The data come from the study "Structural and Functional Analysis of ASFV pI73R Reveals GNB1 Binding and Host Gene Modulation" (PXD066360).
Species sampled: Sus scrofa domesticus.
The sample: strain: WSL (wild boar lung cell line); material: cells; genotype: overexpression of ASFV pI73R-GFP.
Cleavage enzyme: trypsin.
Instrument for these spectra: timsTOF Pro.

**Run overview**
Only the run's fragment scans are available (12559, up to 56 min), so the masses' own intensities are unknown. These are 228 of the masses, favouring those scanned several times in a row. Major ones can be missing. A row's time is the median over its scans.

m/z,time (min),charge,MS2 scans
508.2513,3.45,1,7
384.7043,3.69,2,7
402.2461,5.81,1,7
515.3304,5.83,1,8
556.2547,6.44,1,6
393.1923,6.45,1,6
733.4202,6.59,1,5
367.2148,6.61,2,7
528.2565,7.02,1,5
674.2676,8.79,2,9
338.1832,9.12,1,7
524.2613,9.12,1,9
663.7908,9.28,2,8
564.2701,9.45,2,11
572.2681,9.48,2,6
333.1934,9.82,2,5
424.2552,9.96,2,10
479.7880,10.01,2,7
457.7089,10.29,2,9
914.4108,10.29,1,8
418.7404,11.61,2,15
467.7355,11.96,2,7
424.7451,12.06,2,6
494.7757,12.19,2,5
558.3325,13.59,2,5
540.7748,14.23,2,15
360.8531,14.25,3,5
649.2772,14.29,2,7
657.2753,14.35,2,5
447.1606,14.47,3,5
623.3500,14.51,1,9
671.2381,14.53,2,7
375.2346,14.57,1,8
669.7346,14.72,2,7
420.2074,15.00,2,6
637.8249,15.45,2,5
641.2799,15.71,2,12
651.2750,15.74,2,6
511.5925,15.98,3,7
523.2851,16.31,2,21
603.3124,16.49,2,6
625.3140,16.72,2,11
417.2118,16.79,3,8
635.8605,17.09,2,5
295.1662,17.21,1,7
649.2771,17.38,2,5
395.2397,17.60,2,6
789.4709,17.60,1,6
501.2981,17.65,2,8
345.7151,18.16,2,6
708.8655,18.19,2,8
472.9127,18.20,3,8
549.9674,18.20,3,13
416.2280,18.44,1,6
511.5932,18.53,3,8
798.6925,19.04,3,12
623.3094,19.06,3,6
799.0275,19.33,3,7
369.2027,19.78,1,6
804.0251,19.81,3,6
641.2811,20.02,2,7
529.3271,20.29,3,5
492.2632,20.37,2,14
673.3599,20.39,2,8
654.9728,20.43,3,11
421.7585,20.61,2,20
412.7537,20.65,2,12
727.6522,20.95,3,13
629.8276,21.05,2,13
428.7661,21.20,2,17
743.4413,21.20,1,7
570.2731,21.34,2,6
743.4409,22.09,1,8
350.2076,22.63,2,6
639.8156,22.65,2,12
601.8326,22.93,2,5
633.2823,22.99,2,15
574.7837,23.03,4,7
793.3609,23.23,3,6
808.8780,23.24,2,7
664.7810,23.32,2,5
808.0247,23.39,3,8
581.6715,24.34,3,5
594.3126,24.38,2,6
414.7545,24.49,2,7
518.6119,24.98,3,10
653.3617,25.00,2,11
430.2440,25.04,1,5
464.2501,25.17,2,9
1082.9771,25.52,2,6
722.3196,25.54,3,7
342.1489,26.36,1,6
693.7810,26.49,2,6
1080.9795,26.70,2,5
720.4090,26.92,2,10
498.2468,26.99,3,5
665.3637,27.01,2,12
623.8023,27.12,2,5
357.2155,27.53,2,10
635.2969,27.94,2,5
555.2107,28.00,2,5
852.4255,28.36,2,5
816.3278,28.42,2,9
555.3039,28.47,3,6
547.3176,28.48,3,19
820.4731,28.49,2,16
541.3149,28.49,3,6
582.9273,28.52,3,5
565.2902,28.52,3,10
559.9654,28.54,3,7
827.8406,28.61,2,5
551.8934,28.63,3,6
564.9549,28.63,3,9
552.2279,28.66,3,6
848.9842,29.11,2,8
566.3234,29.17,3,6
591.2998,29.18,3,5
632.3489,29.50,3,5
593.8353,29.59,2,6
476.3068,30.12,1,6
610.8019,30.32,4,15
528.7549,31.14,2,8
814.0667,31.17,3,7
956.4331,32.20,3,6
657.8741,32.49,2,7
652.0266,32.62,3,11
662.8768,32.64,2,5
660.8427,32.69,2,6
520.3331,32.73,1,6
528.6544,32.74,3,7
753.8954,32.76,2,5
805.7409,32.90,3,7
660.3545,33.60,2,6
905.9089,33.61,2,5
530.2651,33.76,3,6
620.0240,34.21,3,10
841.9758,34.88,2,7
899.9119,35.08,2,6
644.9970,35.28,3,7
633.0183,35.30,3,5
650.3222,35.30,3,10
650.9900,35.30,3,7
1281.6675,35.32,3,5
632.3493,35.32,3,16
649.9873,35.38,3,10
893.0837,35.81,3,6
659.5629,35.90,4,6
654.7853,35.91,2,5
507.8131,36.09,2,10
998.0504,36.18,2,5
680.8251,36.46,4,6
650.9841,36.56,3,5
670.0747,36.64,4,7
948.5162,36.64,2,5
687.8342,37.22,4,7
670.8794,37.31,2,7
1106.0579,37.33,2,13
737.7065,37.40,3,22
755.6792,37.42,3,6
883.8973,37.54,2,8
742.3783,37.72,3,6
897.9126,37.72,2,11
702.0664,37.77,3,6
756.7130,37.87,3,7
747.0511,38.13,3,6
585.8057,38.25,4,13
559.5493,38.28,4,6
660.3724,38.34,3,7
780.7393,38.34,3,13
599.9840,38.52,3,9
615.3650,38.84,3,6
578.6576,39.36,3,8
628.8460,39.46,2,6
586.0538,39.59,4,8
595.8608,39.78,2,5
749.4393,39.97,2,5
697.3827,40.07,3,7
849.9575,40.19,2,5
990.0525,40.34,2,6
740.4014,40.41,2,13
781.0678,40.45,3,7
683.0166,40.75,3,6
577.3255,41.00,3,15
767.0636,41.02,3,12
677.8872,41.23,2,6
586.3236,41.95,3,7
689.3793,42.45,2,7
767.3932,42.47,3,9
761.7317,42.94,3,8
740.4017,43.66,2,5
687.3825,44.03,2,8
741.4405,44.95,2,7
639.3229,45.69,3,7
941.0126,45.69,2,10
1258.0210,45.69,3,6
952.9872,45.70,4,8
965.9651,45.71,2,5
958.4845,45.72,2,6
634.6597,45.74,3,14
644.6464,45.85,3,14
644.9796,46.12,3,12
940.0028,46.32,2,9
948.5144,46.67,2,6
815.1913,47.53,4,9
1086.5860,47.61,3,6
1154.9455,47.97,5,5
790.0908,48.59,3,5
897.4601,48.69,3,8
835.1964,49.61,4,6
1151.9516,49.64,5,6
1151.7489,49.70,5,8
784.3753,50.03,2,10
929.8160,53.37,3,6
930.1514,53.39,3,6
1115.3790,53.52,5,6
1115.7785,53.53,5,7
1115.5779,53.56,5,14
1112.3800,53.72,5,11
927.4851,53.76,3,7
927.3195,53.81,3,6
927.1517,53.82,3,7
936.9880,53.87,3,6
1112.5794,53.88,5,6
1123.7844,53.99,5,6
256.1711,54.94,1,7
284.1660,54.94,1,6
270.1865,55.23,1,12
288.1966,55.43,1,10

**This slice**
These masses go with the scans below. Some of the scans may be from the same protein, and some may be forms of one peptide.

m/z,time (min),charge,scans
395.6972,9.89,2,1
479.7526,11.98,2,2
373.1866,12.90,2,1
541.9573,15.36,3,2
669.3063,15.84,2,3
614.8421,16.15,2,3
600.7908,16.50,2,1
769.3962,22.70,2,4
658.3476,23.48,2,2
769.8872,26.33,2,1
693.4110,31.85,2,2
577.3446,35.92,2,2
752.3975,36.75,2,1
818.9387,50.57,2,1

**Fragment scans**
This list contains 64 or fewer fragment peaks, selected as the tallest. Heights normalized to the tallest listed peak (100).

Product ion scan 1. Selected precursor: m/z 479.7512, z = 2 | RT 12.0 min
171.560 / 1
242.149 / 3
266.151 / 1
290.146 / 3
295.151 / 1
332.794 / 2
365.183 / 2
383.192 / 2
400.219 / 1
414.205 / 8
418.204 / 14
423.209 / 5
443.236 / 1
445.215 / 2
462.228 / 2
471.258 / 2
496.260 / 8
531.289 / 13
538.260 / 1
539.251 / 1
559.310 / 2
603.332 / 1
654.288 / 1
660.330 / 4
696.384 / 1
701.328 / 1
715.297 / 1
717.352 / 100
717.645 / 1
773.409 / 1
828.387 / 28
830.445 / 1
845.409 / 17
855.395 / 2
Proposed peptide: LQGELQDR - 0.99
From: Nucleolar RNA helicase 2 (DDX21, A0A8D1LWS8)
Peak identities: b2 242.149, y4 2+ 266.151, y2 290.146, y7-H2O 2+ 414.205, y3 418.204, y7 2+ 423.209, y4 531.289, y5 660.330, y6 717.352, y7-NH3 828.387, y7 845.409

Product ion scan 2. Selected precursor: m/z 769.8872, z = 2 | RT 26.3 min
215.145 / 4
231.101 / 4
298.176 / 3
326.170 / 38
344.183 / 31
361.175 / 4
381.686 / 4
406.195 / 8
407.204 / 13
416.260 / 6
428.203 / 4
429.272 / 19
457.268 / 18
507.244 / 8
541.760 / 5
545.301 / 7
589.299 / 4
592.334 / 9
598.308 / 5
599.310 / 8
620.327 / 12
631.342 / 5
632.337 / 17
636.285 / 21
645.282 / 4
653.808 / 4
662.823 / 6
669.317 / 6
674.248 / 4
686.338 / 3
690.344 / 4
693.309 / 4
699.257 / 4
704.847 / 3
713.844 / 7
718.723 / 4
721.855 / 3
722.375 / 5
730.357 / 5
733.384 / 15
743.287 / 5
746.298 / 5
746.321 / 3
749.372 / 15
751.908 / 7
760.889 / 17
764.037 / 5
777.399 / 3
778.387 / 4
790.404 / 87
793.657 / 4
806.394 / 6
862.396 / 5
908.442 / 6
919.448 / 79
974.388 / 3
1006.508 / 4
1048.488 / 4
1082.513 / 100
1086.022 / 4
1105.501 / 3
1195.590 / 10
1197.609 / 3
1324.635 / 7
Proposed peptide: ITEIYEGTSEIQR - 0.99
From: Short-chain specific acyl-CoA dehydrogenase, mitochondrial (ACADS, P79273)
Peak identities: b3-H2O 326.170, b3 344.183, internal-EIY 406.195, y3 416.260, a4 429.272, b4 457.268, internal-TEIY 507.244, y9 2+ 541.760, y4 545.301, y10-H2O 2+ 589.299, a5 592.334, y10 2+ 598.308, b5 620.327, y5 632.337, y11 2+ 662.823, y6 733.384, b6 749.372, precursor-H2O 2+ 760.889, y7 790.404, b7 806.394, y8 919.448, y9 1082.513, b10-H2O 1105.501, y10 1195.590, y11 1324.635

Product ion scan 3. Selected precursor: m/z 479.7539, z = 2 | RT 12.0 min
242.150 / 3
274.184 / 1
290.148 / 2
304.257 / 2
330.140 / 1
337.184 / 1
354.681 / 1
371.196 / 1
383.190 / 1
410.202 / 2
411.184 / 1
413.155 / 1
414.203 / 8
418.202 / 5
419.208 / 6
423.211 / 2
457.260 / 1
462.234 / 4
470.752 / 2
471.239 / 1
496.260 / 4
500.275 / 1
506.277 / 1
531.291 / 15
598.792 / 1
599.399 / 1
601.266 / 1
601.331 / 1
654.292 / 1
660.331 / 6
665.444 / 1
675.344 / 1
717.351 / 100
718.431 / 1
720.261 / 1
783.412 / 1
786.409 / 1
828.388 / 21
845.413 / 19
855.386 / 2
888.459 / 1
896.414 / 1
Same precursor as scan 1 and at about the same time. Recurring here: scan 1's b2, y2, y3, y4, y5, y6, y7 and y7 2+.
Proposed peptide: LQGELQDR - 0.99
From: Nucleolar RNA helicase 2 (DDX21, A0A8D1LWS8)
Peak identities: b2 242.150, y2 290.148, b4-H2O 410.202, b4-NH3 411.184, y7-H2O 2+ 414.203, y3 418.202, y7 2+ 423.211, precursor-H2O 2+ 470.752, precursor-NH3 2+ 471.239, y4 531.291, y5 660.331, y6 717.351, y7-NH3 828.388, y7 845.413

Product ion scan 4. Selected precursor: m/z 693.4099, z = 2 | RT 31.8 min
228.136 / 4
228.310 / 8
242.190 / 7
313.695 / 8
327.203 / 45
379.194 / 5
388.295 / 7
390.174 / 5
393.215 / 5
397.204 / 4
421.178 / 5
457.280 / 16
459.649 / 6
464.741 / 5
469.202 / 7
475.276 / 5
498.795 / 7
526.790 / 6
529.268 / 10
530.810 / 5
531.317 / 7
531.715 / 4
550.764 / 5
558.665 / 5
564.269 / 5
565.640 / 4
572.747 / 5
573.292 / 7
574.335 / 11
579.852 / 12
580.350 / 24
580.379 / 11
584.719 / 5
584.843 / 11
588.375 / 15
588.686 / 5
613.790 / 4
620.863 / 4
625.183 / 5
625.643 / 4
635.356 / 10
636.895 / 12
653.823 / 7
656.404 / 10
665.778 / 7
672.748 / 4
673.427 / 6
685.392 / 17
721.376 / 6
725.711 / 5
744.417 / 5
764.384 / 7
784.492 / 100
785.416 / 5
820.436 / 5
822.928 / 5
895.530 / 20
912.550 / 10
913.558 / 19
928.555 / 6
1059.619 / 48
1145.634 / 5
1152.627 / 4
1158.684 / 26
Proposed peptide: NLVFQPVAELKK - 0.99
From: ATP-dependent 6-phosphofructokinase (A0A480PMR5)
Peak identities: b2 228.136, b3 327.203, y3 388.295, y10 2+ 579.852, y5 588.375, y7 784.492, y8-NH3 895.530, y8 912.550, y9 1059.619, y10 1158.684

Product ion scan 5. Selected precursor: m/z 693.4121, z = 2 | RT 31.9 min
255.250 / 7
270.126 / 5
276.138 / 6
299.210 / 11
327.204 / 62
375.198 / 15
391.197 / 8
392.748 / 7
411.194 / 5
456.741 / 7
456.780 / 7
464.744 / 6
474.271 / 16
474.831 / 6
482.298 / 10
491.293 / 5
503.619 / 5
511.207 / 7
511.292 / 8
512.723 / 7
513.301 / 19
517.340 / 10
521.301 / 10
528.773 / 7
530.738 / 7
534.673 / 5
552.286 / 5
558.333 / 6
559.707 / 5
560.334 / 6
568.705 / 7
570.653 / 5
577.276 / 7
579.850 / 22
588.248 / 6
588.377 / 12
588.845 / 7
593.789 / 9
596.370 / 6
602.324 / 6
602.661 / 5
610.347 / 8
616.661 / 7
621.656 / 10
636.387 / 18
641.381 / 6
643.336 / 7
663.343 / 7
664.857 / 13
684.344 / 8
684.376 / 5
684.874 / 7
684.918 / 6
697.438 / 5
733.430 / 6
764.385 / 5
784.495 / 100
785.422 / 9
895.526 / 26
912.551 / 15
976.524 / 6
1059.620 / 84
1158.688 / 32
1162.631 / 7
Same precursor as scan 4 and at about the same time. Recurring here: that scan's b3, y5, y7, y8, y9, y10 and y10 2+.
Proposed peptide: NLVFQPVAELKK - 0.99
From: ATP-dependent 6-phosphofructokinase (A0A480PMR5)
Peak identities: a3 299.210, b3 327.204, y7 2+ 392.748, y8 2+ 456.780, b4 474.271, y4 517.340, y9-H2O 2+ 521.301, y10 2+ 579.850, y5 588.377, b5 602.324, y11 2+ 636.387, y7 784.495, y8-NH3 895.526, y8 912.551, y9 1059.620, y10 1158.688

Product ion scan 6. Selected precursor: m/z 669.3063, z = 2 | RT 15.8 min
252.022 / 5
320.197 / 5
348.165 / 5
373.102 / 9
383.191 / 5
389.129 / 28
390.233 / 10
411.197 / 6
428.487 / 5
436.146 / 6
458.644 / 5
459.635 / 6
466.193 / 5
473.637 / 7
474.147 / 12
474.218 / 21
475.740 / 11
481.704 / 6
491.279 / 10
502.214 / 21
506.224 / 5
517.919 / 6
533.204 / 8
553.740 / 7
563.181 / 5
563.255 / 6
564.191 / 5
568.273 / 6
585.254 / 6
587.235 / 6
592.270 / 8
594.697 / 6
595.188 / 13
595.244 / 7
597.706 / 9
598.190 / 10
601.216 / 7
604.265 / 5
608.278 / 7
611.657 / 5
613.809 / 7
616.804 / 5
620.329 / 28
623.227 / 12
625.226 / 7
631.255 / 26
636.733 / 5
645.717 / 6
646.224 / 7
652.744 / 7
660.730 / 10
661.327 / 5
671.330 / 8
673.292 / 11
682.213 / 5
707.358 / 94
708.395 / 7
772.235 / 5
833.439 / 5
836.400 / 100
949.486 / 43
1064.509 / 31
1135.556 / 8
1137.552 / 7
Proposed peptide: SDADLESETATAK - 0.99
From: Nucleolar RNA helicase 2 (DDX21, A0A8D1LWS8)
Peak identities: b4 389.129, y4 390.233, a5 474.218, y5 491.279, b5 502.214, y11 2+ 568.273, y6 620.329, b6 631.255, y7 707.358, y8 836.400, y9 949.486, y10 1064.509, y11 1135.556

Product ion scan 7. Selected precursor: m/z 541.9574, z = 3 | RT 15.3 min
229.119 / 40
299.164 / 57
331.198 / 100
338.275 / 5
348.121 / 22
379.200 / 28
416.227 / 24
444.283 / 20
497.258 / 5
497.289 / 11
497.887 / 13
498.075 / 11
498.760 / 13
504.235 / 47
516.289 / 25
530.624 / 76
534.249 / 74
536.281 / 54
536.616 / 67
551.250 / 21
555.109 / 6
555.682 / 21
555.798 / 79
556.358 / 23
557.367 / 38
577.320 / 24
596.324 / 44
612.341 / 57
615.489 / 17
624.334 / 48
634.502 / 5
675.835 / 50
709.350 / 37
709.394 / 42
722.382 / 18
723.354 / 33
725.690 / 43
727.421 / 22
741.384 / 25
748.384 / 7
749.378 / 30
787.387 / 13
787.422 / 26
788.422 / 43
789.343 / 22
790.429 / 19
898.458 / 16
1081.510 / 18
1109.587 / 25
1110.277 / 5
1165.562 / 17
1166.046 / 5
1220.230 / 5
Proposed peptide: KKEEPPQDDIISPK - 0.99
From: Nucleolar RNA helicase 2 (DDX21, A0A8D1LWS8)
Peak identities: y3 331.198, y4 444.283, precursor-NH3 3+ 536.281, precursor-NH3 3+ M+1 536.616, y5 557.367, b5 612.341, b6 709.394, y13 2+ 748.384, y7 787.422, y8-NH3 898.458, y10 1109.587

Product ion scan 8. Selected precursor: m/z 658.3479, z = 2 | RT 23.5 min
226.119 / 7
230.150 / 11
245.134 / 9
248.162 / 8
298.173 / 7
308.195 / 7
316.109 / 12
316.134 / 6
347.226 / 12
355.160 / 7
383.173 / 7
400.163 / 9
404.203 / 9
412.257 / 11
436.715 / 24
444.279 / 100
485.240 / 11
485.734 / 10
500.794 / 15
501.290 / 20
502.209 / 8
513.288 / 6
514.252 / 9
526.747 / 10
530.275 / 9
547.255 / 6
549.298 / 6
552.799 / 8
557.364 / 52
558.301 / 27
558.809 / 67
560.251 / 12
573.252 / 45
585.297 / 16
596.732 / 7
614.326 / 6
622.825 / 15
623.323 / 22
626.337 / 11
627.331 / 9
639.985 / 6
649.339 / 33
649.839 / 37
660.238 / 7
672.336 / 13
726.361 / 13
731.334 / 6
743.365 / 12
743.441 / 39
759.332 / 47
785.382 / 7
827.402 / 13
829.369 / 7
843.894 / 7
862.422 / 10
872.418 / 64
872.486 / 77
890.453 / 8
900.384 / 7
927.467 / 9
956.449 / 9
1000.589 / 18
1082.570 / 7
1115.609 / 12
Proposed peptide: AEDKEWLPVTK - 0.99
From: Small ribosomal subunit protein uS5 (RPS2, A0A8D0NC99)
Peak identities: y2-H2O 230.150, y2 248.162, b3 316.109, y3 347.226, b7 2+ 436.715, y4 444.279, b8 2+ 485.240, y8 2+ 500.794, y9-H2O 2+ 549.298, y5 557.364, y9 2+ 558.301, b5 573.252, b10 2+ 585.297, y10-NH3 2+ 614.326, y10 2+ 622.825, y10 2+ M+1 623.323, precursor-H2O 2+ 649.339, precursor-NH3 2+ 649.839, a6 731.334, y6 743.441, b6 759.332, b7 872.418, y7 872.486, y8 1000.589, y9 1115.609

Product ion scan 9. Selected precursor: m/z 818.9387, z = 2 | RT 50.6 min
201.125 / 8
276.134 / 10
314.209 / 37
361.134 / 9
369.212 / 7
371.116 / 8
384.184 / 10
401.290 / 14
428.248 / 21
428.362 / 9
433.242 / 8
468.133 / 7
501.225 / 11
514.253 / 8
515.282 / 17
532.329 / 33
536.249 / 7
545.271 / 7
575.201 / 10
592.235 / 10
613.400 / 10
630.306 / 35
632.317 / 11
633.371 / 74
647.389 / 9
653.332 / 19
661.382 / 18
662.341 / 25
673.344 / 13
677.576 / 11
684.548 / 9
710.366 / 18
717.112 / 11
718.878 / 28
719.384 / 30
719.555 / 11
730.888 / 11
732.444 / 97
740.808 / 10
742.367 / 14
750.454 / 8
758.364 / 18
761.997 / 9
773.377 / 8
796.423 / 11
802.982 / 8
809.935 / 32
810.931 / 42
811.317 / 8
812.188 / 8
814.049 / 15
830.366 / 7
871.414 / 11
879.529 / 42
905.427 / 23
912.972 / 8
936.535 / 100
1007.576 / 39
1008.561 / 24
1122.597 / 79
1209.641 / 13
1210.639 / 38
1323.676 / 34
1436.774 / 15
Proposed peptide: SLINSDAGFVTMILR - 0.99
From: Nucleolar RNA helicase 2 (DDX21, A0A8D1LWS8)
Peak identities: b2 201.125, internal-AGF 276.134, b3 314.209, y3 401.290, b4 428.248, b5 515.282, y4 532.329, b6 630.306, y5 633.371, y12-H2O 2+ 653.332, y12 2+ 662.341, y13-NH3 2+ 710.366, y13 2+ 718.878, y13 2+ M+1 719.384, y6 732.444, b8 758.364, precursor-H2O 2+ 809.935, y7 879.529, b9 905.427, y8 936.535, y9 1007.576, y10 1122.597, y11 1209.641, y12 1323.676, y13 1436.774

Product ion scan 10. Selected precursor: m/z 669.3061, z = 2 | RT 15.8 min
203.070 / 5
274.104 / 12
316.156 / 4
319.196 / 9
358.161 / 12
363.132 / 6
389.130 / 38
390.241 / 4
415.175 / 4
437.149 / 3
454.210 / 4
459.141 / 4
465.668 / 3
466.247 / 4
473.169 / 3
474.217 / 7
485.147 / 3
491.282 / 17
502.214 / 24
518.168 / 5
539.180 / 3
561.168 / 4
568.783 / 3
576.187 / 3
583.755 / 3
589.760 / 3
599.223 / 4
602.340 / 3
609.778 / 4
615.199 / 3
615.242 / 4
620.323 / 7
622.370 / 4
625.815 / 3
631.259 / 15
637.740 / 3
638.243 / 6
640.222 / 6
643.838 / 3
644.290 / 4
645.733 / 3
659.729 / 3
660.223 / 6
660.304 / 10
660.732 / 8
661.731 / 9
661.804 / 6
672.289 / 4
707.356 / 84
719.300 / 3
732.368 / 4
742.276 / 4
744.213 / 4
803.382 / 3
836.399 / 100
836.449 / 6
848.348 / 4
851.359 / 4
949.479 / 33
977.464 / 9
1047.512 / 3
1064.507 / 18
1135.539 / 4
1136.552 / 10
Same precursor as scan 6 and at about the same time. Shared peaks include scan 6's y4, y5, y6, y7, y8, y9, y10 and y11.
Proposed peptide: SDADLESETATAK - 0.99
From: Nucleolar RNA helicase 2 (DDX21, A0A8D1LWS8)
Peak identities: b2 203.070, b3 274.104, y3 319.196, internal-DLE 358.161, b4 389.130, y4 390.241, y9-H2O 2+ 466.247, a5 474.217, y5 491.282, b5 502.214, y6 620.323, b6 631.259, precursor-H2O 2+ 660.304, y7 707.356, y8 836.399, y9 949.479, y10 1064.507, y11 1135.539

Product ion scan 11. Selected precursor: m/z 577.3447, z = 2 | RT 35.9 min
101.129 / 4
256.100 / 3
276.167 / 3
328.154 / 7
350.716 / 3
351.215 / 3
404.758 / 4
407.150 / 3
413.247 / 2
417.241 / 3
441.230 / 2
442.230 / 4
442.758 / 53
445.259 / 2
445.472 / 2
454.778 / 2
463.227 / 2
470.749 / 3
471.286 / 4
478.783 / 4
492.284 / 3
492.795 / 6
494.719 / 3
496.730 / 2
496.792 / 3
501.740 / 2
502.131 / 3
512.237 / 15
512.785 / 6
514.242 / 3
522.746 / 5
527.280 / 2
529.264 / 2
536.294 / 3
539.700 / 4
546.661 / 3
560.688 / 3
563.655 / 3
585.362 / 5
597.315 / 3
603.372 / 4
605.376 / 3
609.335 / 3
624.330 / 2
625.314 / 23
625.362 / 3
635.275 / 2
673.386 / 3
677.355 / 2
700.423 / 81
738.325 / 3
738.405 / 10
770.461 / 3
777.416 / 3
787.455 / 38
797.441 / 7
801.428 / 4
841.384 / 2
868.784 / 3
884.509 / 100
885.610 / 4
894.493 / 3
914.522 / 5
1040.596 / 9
Proposed peptide: IGVPSPTEIIK - 0.99
From: Nucleolar RNA helicase 2 (DDX21, A0A8D1LWS8)
Peak identities: y6 2+ 350.716, y8 2+ 442.758, internal-PSPTE 512.237, y5-H2O 585.362, y5 603.372, y6 700.423, y7 787.455, y8 884.509, b9 894.493, y10 1040.596

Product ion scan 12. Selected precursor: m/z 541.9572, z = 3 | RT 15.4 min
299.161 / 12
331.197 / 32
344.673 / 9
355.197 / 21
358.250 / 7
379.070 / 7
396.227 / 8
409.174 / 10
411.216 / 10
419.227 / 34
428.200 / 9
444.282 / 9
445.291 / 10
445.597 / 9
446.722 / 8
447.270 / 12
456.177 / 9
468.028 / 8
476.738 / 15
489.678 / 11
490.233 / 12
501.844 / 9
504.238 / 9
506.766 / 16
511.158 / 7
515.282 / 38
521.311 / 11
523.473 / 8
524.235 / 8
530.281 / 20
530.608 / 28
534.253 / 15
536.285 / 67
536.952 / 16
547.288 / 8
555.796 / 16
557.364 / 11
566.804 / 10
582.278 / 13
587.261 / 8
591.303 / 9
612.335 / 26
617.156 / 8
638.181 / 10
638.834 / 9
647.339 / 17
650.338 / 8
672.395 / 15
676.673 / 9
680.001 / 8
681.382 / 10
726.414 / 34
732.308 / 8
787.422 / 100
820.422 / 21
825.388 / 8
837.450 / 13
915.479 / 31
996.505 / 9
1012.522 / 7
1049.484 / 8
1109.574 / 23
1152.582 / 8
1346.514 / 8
Same precursor as scan 7 and at about the same time. Recurring here: scan 7's b5, y3, y4, y5, y7 and y10.
Proposed peptide: KKEEPPQDDIISPK - 0.99
From: Nucleolar RNA helicase 2 (DDX21, A0A8D1LWS8)
Peak identities: y3 331.197, b6 2+ 355.197, a3 358.250, b7 2+ 419.227, y4 444.282, b8 2+ 476.738, y9 2+ 506.766, b4 515.282, b9 2+ 534.253, precursor-NH3 3+ 536.285, y5 557.364, b10-NH3 2+ 582.278, b5 612.335, b11-NH3 2+ 638.834, b11 2+ 647.339, y6 672.395, y7 787.422, b7-NH3 820.422, b7 837.450, y8 915.479, y9 1012.522, b9-H2O 1049.484, y10 1109.574

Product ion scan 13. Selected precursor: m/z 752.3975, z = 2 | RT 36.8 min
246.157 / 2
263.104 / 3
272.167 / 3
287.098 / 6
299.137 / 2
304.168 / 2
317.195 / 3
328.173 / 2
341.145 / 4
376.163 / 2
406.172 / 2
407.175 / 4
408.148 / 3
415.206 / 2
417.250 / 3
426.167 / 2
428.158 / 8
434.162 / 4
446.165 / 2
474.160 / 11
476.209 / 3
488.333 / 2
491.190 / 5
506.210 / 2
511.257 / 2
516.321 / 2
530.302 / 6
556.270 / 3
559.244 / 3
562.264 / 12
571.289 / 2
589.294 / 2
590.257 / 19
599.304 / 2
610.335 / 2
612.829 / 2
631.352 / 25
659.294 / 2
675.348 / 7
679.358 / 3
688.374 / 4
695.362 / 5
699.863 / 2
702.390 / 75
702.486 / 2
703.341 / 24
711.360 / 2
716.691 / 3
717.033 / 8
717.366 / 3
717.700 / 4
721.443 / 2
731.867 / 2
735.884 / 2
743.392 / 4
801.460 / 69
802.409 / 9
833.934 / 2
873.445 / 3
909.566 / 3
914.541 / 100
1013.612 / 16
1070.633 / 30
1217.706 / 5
Proposed peptide: NGDFGVLVATNVAAR - 0.99
From: Nucleolar RNA helicase 2 (DDX21, A0A8D1LWS8)
Peak identities: y2 246.157, internal-DF 263.104, b3 287.098, internal-FGV 304.168, y3 317.195, a4 406.172, internal-FGVL 417.250, b4 434.162, b5-NH3 474.160, b5 491.190, y5 530.302, a6 562.264, b6 590.257, y6 631.352, a7 675.348, y7 702.390, b7 703.341, precursor-H2O 2+ 743.392, y8 801.460, b8 802.409, b9 873.445, y9 914.541, y10 1013.612, y11 1070.633, y12 1217.706

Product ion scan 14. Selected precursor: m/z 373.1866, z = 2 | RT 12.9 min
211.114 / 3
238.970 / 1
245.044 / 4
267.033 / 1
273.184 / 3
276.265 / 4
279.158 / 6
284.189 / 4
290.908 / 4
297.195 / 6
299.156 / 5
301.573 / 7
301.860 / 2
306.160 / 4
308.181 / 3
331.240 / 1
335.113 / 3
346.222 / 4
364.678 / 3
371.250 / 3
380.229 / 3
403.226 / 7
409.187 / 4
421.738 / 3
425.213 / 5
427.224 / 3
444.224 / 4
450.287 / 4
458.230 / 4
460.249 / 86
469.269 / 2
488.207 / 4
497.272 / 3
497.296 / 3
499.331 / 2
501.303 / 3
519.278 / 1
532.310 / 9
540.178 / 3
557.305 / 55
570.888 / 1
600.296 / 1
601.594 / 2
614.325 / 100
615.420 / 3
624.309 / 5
Proposed peptide: MGPGIDR - 0.90
From: Heterogeneous nuclear ribonucleoprotein M (HNRNPM, F1SA50)
Peak identities: y5 2+ 279.158, y6-NH3 2+ 299.156, precursor-NH3 2+ 364.678, y3 403.226, y4 460.249, y5 557.305, y6 614.325

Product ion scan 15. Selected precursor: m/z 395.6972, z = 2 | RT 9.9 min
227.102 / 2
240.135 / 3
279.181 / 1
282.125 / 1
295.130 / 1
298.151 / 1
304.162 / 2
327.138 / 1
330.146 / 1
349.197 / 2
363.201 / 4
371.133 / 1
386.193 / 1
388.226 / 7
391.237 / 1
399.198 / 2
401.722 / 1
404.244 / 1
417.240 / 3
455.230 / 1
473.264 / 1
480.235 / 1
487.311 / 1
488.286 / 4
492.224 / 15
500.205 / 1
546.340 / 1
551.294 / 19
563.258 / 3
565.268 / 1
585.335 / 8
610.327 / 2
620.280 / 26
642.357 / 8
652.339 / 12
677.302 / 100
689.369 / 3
Proposed peptide: IGGAGMER - 0.99
From: Heterogeneous nuclear ribonucleoprotein M (HNRNPM, F1SA50)
Peak identities: y2 304.162, y7-H2O 2+ 330.146, y4 492.224, y5 563.258, y6 620.280, y7 677.302

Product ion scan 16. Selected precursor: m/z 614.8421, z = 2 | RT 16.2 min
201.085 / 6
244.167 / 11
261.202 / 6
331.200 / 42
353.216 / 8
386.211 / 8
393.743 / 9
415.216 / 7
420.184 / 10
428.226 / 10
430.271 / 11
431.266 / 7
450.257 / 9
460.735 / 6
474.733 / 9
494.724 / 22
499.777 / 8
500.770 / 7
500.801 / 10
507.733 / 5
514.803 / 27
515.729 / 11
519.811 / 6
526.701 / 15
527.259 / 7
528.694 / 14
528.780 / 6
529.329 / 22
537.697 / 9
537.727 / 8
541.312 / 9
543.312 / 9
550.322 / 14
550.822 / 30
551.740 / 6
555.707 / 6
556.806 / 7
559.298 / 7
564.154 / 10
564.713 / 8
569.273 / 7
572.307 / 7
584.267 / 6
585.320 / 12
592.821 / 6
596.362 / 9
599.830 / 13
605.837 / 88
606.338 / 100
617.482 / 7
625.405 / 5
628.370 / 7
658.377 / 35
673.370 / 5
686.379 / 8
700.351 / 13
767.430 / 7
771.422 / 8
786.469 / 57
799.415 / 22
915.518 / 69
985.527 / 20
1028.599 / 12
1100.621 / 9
Proposed peptide: EALEKEVVSPK - 0.99
From: Nucleolar RNA helicase 2 (DDX21, A0A8D1LWS8)
Peak identities: b2 201.085, y2 244.167, y3 331.200, y7 2+ 393.743, internal-EVVS 415.216, y4 430.271, y9 2+ 514.803, y5 529.329, y10-H2O 2+ 541.312, y10 2+ 550.322, precursor-H2O 2+ 605.837, precursor-NH3 2+ 606.338, y6 658.377, b6 700.351, a7 771.422, y7 786.469, b7 799.415, y8 915.518, b9 985.527, y9 1028.599

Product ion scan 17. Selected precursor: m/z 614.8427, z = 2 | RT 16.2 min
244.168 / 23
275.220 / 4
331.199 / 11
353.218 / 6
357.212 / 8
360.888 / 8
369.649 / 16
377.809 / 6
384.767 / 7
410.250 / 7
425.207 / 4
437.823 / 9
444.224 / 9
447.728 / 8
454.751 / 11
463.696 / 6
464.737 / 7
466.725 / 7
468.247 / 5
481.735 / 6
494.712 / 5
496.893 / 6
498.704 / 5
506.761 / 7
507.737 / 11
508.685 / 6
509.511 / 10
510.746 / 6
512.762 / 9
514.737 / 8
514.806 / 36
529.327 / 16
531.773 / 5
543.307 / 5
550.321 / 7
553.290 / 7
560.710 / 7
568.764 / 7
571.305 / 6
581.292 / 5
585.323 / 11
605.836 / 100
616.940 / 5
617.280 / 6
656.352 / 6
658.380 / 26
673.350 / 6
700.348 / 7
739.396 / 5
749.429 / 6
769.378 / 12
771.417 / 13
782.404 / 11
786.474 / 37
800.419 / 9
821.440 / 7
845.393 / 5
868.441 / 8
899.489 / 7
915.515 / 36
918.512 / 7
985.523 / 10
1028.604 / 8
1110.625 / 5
Same precursor as scan 16 and at about the same time. Shared peaks include scan 16's y3, y5, y6, y7, y8, y9, y9 2+ and y10 2+.
Proposed peptide: EALEKEVVSPK - 0.99
From: Nucleolar RNA helicase 2 (DDX21, A0A8D1LWS8)
Peak identities: y2 244.168, y3 331.199, internal-KEV 357.212, b4-H2O 425.207, y9 2+ 514.806, y5 529.327, y10 2+ 550.321, b5 571.305, precursor-H2O 2+ 605.836, y6 658.380, b6 700.348, b7-NH3 782.404, y7 786.474, y8 915.515, b9 985.523, y9 1028.604

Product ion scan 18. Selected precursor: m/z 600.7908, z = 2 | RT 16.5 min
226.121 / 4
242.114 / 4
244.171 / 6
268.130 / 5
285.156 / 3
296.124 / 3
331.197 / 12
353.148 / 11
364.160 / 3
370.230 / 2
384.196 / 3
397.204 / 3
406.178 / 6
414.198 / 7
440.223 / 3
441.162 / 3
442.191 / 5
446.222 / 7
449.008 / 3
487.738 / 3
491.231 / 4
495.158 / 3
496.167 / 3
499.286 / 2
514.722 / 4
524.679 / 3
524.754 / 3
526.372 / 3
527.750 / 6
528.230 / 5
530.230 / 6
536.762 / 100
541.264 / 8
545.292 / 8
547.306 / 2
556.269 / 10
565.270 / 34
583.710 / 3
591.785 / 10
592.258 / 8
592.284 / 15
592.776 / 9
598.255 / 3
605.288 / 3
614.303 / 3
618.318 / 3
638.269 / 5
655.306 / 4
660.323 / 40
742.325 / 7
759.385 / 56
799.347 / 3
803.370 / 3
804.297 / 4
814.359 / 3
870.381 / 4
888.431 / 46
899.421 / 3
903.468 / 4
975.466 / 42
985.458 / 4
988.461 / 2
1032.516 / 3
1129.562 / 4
Proposed peptide: AGPSEVDVDSPK - 0.99
From: Nucleolar RNA helicase 2 (DDX21, A0A8D1LWS8)
Peak identities: b3 226.121, internal-GPS 242.114, y3 331.197, a5 414.198, b5 442.191, y4 446.222, y10-H2O 2+ 527.750, internal-PSEVD 528.230, y10 2+ 536.762, b6 541.264, y5 545.292, y11-H2O 2+ 556.269, y11 2+ 565.270, precursor-H2O 2+ 591.785, precursor-NH3 2+ 592.284, b7-H2O 638.269, y6 660.323, y7 759.385, b9 870.381, y8 888.431, y9 975.466

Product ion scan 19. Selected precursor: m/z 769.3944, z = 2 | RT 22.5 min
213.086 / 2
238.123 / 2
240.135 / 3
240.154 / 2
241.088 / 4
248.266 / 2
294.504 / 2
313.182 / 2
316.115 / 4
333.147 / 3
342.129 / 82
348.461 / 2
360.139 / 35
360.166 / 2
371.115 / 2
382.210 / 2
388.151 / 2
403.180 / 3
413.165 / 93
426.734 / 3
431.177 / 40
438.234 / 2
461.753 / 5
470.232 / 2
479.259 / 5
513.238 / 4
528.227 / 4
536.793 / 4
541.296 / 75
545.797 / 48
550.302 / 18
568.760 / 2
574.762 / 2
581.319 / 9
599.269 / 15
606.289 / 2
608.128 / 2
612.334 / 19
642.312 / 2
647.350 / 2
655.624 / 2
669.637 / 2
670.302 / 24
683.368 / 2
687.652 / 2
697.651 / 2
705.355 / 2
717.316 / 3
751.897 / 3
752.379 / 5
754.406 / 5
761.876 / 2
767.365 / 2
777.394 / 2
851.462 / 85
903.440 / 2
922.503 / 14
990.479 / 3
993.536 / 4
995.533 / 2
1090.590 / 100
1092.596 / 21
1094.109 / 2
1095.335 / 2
Proposed peptide: not identified

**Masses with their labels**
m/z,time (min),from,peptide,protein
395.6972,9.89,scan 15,IGGAGMER,HNRNPM
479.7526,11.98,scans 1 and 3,LQGELQDR,DDX21
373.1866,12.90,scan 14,MGPGIDR,HNRNPM
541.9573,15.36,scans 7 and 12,KKEEPPQDDIISPK,DDX21
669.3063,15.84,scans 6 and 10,SDADLESETATAK,DDX21
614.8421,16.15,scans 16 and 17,EALEKEVVSPK,DDX21
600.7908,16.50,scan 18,AGPSEVDVDSPK,DDX21
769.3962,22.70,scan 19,unknown,-
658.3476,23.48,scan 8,AEDKEWLPVTK,RPS2
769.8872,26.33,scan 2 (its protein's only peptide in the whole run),ITEIYEGTSEIQR,ACADS (rests on one peptide)
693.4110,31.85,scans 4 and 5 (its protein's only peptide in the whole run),NLVFQPVAELKK,ATP-dependent 6-phosphofructokinase (A0A480PMR5) (rests on one peptide)
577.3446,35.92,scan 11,IGVPSPTEIIK,DDX21
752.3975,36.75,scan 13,NGDFGVLVATNVAAR,DDX21
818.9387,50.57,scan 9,SLINSDAGFVTMILR,DDX21

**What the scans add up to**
- Scans 1, 3, 6, 7, 9, 10, 11, 12, 13, 16, 17 and 18: 8 peptides of Nucleolar RNA helicase 2 (DDX21, A0A8D1LWS8). These scans cover residues 7-19, 62-73, 79-92, 101-111, 249-256, 486-500, 564-574 and 629-643 of its 784 residues.
- Scans 14 and 15: 2 peptides of Heterogeneous nuclear ribonucleoprotein M (HNRNPM, F1SA50). These scans cover residues 488-502 of its 814 residues.